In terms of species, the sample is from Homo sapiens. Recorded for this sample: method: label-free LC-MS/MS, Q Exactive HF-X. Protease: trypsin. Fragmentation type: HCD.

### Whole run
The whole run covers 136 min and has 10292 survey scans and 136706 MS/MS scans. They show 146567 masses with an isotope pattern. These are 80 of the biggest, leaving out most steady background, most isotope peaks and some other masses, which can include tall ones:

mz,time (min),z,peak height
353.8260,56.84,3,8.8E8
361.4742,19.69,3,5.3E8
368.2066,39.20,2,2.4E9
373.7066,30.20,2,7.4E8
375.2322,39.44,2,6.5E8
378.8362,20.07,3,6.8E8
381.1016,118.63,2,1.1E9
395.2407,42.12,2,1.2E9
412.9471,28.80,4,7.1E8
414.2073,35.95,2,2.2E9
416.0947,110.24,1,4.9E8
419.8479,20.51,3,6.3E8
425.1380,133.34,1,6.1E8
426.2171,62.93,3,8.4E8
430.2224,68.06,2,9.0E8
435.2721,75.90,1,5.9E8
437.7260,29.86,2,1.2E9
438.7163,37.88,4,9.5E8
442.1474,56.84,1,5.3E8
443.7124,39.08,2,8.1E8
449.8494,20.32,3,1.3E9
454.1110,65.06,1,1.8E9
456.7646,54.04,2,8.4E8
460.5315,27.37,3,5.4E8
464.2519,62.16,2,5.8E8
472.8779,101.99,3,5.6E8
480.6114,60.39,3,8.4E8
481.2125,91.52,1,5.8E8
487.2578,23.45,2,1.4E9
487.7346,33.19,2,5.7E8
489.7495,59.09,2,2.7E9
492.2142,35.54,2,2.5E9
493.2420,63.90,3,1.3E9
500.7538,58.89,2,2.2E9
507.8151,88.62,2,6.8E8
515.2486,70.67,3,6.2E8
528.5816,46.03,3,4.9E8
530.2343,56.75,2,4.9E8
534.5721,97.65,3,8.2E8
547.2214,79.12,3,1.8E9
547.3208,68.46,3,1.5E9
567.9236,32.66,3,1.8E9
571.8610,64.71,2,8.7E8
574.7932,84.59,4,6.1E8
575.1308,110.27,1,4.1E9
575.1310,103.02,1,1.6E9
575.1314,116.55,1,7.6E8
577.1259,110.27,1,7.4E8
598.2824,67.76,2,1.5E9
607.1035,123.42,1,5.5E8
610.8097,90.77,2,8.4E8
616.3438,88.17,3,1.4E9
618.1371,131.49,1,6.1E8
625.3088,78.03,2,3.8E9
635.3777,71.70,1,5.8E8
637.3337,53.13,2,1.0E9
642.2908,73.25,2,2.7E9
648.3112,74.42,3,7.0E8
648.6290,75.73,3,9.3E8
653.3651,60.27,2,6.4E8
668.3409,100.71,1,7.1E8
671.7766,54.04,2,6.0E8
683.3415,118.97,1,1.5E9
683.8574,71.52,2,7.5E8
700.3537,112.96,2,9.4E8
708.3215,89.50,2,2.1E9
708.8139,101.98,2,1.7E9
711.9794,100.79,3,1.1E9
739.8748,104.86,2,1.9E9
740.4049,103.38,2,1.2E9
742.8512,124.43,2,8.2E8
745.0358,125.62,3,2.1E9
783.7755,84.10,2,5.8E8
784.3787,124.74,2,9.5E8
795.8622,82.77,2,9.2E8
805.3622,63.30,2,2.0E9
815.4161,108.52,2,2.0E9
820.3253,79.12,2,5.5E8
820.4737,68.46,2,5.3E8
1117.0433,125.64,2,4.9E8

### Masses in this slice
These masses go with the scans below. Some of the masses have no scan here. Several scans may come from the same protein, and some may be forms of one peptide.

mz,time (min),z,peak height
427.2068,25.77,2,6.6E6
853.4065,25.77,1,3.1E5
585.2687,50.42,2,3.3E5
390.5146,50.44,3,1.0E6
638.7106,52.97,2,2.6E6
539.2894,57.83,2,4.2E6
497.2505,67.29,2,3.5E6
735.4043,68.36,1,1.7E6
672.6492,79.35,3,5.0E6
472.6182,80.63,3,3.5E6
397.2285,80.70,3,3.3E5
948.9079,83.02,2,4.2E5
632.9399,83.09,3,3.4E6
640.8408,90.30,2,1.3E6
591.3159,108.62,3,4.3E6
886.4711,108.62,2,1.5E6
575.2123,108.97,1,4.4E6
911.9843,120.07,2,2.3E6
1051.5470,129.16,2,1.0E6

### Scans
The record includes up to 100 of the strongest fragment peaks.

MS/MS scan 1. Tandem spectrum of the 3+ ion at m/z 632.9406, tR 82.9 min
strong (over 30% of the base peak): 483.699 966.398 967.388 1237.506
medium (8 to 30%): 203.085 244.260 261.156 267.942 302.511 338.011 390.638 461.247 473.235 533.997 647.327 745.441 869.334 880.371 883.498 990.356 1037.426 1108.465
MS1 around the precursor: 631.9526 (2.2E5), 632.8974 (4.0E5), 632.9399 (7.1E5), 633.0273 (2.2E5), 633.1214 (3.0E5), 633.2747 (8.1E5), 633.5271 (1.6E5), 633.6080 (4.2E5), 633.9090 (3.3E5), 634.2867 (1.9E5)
Peptide: MAADASLEAAPC(+119.00)WTGAGR, tentative
Protein: Glypican-2 (GPC2, Q8N158), if the peptide is right
Peak assignments:
- 203.085: b2
- 461.247: y5
- 483.699: y8^2+
- 647.327: y6
- 869.334: y7
- 966.398: y8
- 1037.426: y9
- 1108.465: y10
- 1237.506: y11

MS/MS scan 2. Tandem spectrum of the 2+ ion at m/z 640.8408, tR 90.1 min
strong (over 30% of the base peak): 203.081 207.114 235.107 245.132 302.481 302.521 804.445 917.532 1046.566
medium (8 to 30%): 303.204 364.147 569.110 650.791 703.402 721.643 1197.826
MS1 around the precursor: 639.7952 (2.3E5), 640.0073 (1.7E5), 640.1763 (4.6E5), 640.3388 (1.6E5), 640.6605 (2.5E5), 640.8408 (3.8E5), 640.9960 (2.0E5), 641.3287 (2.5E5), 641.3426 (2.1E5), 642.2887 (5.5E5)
Peptide: SFELTAESIGVK, good
Protein: Glypican-2 (GPC2, Q8N158)
Peak assignments:
- 207.114: a2
- 235.107: b2
- 303.204: y3
- 364.147: b3
- 703.402: y7
- 804.445: y8
- 917.532: y9
- 1046.566: y10

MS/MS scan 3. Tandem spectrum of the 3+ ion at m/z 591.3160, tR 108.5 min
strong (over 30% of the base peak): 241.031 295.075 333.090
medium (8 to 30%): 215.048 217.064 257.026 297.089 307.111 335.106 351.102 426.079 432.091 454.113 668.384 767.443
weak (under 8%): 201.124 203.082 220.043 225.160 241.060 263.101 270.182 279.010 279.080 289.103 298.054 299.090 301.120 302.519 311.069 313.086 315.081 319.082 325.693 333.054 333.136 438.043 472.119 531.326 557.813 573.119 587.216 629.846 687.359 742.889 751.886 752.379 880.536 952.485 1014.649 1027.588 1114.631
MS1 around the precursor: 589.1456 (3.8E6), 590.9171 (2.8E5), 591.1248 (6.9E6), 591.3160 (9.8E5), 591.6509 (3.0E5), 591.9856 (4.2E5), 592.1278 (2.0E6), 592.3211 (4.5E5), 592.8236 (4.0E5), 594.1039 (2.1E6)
Peptide: GLVEDSGSFLVHTLAAR, good
Protein: Glypican-2 (GPC2, Q8N158)
Peak assignments:
- 270.182: b3
- 325.693: y6-H2O^2+
- 531.326: y5
- 557.813: y10^2+
- 629.846: y12^2+
- 668.384: y6
- 687.359: y13^2+
- 742.889: y14-H2O^2+
- 751.886: y14^2+
- 767.443: y7
- 880.536: y8
- 1027.588: y9
- 1114.631: y10

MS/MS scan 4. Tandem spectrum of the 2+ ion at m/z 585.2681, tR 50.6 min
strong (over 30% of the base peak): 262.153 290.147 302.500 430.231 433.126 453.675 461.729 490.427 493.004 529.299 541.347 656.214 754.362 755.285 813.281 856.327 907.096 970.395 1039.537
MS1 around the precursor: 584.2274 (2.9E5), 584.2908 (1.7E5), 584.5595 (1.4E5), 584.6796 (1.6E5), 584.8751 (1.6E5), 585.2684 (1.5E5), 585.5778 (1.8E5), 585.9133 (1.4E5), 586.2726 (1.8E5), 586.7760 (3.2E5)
Peptide: LSLTVC(+119.00)GDSR, tentative
Protein: Glypican-2 (GPC2, Q8N158), if the peptide is right
Peak assignments:
- 262.153: y2
- 656.214: y5
- 755.285: y6
- 856.327: y7

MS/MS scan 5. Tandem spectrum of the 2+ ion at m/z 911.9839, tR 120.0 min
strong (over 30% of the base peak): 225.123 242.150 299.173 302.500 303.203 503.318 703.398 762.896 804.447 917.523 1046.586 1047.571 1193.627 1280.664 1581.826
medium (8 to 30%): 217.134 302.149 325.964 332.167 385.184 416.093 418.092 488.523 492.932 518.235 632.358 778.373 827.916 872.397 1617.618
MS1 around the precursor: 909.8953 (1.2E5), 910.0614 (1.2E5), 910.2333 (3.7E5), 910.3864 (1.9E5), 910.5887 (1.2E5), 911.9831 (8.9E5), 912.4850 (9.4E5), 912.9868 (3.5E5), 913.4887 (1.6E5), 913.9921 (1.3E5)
Compared with scan 2, this peptide measures about 542.29 Da heavier. Recurring here: that scan's y3, y7, y8, y9 and y10.
Peptide: LQGPFSFELTAESIGVK, firm
Protein: Glypican-2 (GPC2, Q8N158)
Peak assignments:
- 225.123: b2-NH3
- 242.150: b2
- 299.173: b3
- 302.149: GPF internal
- 303.203: y3
- 503.318: y5
- 632.358: y6
- 703.398: y7
- 762.896: y14^2+
- 804.447: y8
- 917.523: y9
- 1046.586: y10
- 1193.627: y11
- 1280.664: y12
- 1581.826: y15

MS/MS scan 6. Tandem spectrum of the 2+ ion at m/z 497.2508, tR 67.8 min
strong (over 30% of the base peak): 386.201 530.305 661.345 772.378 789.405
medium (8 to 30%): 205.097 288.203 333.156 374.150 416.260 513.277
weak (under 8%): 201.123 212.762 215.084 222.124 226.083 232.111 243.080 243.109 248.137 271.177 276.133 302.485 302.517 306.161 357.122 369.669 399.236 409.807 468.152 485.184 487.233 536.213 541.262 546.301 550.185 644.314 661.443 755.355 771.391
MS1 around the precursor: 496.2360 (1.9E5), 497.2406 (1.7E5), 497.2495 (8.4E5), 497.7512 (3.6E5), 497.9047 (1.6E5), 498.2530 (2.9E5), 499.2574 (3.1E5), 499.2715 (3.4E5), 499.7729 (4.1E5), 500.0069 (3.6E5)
Peptide: FGQMQQVR, good
Protein: Homeobox protein aristaless-like 4 (ALX4, Q9H161)
Peak assignments:
- 205.097: b2
- 333.156: b3
- 487.233: MQQV internal
- 513.277: y4-NH3
- 530.305: y4
- 644.314: y5-NH3
- 661.345: y5
- 772.378: y6-NH3
- 789.405: y6

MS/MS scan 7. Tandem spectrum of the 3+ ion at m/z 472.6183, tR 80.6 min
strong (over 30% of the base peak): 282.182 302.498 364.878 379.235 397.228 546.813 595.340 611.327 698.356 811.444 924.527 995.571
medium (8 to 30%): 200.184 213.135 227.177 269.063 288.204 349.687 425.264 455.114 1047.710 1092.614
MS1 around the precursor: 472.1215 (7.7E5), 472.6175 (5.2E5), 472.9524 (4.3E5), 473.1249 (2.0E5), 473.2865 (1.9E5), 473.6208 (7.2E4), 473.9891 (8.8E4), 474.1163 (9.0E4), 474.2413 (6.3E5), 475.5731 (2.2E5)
Peptide: LIPPALISGEHLR, firm
Protein: Glypican-2 (GPC2, Q8N158)
Peak assignments:
- 213.135: y3^2+
- 227.177: b2
- 282.182: PAL internal
- 288.204: y2
- 349.687: y6^2+
- 364.878: y10^3+
- 379.235: IPPA internal
- 397.228: y11^3+
- 425.264: y3
- 546.813: y10^2+
- 595.340: y11^2+
- 611.327: y5
- 698.356: y6
- 811.444: y7
- 924.527: y8
- 995.571: y9
- 1092.614: y10

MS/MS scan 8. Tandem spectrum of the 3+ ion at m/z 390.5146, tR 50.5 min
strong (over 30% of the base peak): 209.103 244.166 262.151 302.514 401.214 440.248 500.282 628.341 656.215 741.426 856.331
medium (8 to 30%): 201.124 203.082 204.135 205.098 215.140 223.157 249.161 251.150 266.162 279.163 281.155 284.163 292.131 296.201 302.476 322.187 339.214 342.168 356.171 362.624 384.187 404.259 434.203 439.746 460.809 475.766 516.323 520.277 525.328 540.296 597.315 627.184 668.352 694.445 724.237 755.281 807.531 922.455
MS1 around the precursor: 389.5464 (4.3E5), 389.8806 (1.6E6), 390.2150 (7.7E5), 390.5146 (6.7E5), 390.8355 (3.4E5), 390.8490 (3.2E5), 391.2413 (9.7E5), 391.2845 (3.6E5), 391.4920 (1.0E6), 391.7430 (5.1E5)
Peptide: LSLTVC(+119.00)GDSR, good
Protein: Glypican-2 (GPC2, Q8N158)
Peak assignments:
- 201.124: b2
- 262.151: y2
- 296.201: b3-H2O
- 434.203: y4
- 656.215: y5
- 755.281: y6
- 856.331: y7

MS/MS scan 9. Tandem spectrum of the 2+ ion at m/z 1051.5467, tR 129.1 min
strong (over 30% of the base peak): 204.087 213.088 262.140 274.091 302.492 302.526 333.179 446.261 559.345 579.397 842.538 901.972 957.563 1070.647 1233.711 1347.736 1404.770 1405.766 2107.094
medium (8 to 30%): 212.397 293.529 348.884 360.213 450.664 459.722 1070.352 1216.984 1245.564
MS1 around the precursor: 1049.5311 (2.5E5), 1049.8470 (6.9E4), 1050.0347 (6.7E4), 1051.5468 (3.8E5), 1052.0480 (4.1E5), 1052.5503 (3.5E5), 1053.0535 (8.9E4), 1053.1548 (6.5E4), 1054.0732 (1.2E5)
Peptide: GLEPDWGNYLDGLLILADK, firm
Protein: Glypican-2 (GPC2, Q8N158)
Peak assignments:
- 213.088: PD internal
- 262.140: y2
- 333.179: y3
- 446.261: y4
- 559.345: y5
- 842.538: y8
- 901.972: y16^2+
- 957.563: y9
- 1070.647: y10
- 1233.711: y11
- 1404.770: y13
- 1405.766: y13 M+1

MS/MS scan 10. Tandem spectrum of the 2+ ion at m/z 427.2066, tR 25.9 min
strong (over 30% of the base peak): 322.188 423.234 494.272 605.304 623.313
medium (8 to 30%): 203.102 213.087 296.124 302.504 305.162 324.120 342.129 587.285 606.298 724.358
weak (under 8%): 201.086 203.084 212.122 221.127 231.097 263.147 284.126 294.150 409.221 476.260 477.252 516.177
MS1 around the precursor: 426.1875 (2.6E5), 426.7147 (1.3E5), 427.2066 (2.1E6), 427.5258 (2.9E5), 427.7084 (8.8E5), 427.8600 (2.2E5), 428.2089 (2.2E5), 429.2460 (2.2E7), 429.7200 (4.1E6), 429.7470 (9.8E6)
Peptide: ETEATFR, firm
Protein: Glypican-2 (GPC2, Q8N158)
Peak assignments:
- 201.086: EA internal
- 203.102: a2
- 213.087: b2-H2O
- 231.097: b2
- 305.162: y2-NH3
- 322.188: y2
- 342.129: b3-H2O
- 423.234: y3
- 476.260: y4-H2O
- 494.272: y4
- 605.304: y5-H2O
- 623.313: y5
- 724.358: y6

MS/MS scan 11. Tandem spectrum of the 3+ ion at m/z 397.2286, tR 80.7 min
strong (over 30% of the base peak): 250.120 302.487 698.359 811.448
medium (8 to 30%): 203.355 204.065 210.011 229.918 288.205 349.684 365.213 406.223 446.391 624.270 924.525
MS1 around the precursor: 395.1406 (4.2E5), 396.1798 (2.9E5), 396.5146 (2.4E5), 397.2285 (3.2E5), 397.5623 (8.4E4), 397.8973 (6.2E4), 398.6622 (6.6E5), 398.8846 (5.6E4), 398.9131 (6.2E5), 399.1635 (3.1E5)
Relative to scan 7, the neutral mass is about 226.17 Da lighter. Recurring here: that scan's y2, y6, y6^2+, y7 and y8.
Peptide: PPALISGEHLR, good
Protein: Glypican-2 (GPC2, Q8N158)
Peak assignments:
- 288.205: y2
- 349.684: y6^2+
- 406.223: y7^2+
- 698.359: y6
- 811.448: y7
- 924.525: y8

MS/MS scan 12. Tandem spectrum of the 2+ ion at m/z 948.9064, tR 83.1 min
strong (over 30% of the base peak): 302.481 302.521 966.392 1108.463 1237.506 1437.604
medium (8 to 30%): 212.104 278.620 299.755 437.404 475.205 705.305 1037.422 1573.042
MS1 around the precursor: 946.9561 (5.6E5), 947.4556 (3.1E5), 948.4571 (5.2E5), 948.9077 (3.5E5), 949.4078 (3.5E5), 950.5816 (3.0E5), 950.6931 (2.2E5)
Peptide: MAADASLEAAPC(+119.00)WTGAGR, speculative
Protein: Glypican-2 (GPC2, Q8N158), if the peptide is right
Peak assignments:
- 966.392: y8
- 1037.422: y9
- 1108.463: y10
- 1237.506: y11
- 1437.604: y13

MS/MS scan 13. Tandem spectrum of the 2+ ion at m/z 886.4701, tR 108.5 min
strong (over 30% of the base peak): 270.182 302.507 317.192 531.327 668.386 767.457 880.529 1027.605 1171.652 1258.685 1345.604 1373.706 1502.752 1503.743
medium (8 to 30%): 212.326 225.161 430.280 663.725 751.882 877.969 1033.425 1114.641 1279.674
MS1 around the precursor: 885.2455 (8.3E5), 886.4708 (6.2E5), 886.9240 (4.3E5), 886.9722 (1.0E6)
Same neutral mass as scan 3, at another charge and at about the same time. Shared peaks include that scan's b3, y5, y6, y7, y8, y9, y10 and y14^2+.
Peptide: GLVEDSGSFLVHTLAAR, firm
Protein: Glypican-2 (GPC2, Q8N158)
Peak assignments:
- 270.182: b3
- 317.192: y3
- 430.280: y4
- 531.327: y5
- 668.386: y6
- 751.882: y14^2+
- 767.457: y7
- 877.969: prec-NH3^2+
- 880.529: y8
- 1027.605: y9
- 1114.641: y10
- 1171.652: y11
- 1258.685: y12
- 1373.706: y13
- 1502.752: y14
- 1503.743: y14 M+1

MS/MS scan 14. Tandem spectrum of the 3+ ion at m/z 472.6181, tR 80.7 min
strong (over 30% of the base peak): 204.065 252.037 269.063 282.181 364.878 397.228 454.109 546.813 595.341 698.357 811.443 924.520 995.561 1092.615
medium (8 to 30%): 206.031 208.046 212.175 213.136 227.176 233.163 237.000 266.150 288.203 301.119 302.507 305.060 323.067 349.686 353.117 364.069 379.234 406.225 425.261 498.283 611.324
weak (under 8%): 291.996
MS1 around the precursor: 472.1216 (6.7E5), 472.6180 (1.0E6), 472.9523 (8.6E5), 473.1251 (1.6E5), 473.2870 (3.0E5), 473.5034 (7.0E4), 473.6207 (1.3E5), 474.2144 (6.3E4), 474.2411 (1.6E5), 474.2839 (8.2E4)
The same precursor as scan 7 and at about the same time. Recurring here: that scan's y7, y8, y9, y10, y10^2+, y10^3+, y11^2+ and y11^3+.
Peptide: LIPPALISGEHLR, firm
Protein: Glypican-2 (GPC2, Q8N158)
Peak assignments:
- 213.136: y3^2+
- 227.176: b2
- 266.150: PPA internal
- 282.181: PAL internal
- 288.203: y2
- 349.686: y6^2+
- 364.878: y10^3+
- 379.234: IPPA internal
- 397.228: y11^3+
- 406.225: y7^2+
- 425.261: y3
- 498.283: y9^2+
- 546.813: y10^2+
- 595.341: y11^2+
- 611.324: y5
- 698.357: y6
- 811.443: y7
- 924.520: y8
- 995.561: y9
- 1092.615: y10

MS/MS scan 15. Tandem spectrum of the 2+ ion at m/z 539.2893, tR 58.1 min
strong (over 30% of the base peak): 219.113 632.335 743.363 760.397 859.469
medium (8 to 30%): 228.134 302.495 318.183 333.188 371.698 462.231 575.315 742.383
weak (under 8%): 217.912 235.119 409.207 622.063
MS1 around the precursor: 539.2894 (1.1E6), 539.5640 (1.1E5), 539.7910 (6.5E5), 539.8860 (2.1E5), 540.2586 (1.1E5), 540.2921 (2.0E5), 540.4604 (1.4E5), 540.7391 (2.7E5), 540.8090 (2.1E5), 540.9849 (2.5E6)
Peptide: AFVQGLETGR, firm
Protein: Glypican-2 (GPC2, Q8N158)
Peak assignments:
- 219.113: b2
- 228.134: VQ internal
- 318.183: b3
- 333.188: y3
- 371.698: y7-H2O^2+
- 462.231: y4
- 575.315: y5
- 632.335: y6
- 742.383: y7-H2O
- 743.363: y7-NH3
- 760.397: y7
- 859.469: y8

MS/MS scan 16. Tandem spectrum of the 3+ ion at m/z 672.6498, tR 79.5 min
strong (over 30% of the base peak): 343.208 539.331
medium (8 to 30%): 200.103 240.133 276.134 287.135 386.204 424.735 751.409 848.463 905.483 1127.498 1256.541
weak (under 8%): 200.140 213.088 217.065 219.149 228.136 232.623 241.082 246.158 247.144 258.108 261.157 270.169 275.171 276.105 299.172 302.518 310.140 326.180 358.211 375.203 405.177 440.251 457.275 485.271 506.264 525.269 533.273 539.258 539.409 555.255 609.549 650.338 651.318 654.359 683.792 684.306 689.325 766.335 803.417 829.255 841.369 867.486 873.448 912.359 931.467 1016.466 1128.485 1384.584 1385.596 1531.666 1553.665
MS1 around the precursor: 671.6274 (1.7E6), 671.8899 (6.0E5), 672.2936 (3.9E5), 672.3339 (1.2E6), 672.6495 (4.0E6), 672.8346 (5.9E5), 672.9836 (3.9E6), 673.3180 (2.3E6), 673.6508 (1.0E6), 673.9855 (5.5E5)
Peptide: VSAQVFQEC(+119.00)GPPDPVPAR, good
Protein: Glypican-2 (GPC2, Q8N158)
Peak assignments:
- 200.103: AQ internal
- 200.140: QV-CO internal
- 213.088: PD internal
- 219.149: VF-CO internal
- 228.136: QV internal
- 240.133: b3-H2O
- 246.158: y2
- 247.144: VF internal
- 258.108: QE internal
- 270.169: y5^2+
- 276.134: FQ internal
- 287.135: SAQ internal
- 299.172: AQV internal
- 310.140: PPD internal
- 326.180: y3-NH3
- 343.208: y3
- 358.211: a4
- 375.203: QVF internal
- 386.204: b4
- 405.177: FQE internal
- 424.735: y8^2+
- 457.275: a5
- 485.271: b5
- 506.264: PPDPV internal
- 539.331: y5
- 654.359: y6
- 683.792: y12-H2O^2+
- 751.409: y7
- 766.335: y13^2+
- 848.463: y8
- 905.483: y9
- 1127.498: y10
- 1256.541: y11
- 1531.666: y13

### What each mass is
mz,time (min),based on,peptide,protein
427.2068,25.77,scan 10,ETEATFR,GPC2
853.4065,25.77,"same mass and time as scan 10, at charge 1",ETEATFR,GPC2
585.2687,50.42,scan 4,LSLTVC(+119.00)GDSR (only a guess),"GPC2, if the peptide is right"
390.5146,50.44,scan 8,LSLTVC(+119.00)GDSR,GPC2
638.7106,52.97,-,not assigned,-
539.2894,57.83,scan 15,AFVQGLETGR,GPC2
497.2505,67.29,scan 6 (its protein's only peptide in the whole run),FGQMQQVR,ALX4 (rests on one peptide)
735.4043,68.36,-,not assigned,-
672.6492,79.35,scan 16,VSAQVFQEC(+119.00)GPPDPVPAR,GPC2
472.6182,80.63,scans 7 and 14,LIPPALISGEHLR,GPC2
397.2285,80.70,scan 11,PPALISGEHLR,GPC2
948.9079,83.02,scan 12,MAADASLEAAPC(+119.00)WTGAGR (only a guess),"GPC2, if the peptide is right"
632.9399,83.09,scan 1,MAADASLEAAPC(+119.00)WTGAGR (only a guess),"GPC2, if the peptide is right"
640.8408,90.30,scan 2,SFELTAESIGVK,GPC2
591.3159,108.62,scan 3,GLVEDSGSFLVHTLAAR,GPC2
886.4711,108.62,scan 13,GLVEDSGSFLVHTLAAR,GPC2
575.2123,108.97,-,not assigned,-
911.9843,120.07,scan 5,LQGPFSFELTAESIGVK,GPC2
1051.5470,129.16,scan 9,GLEPDWGNYLDGLLILADK,GPC2

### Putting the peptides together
- Scans 2, 3, 5, 7, 8, 9, 10, 11, 13, 14, 15 and 16: 10 peptides of Glypican-2 (GPC2, Q8N158). These scans cover residues 48-60, 80-103, 226-235, 288-323, 338-355 and 408-417 of its 579 residues. Scans 1, 4 and 12 may belong here too.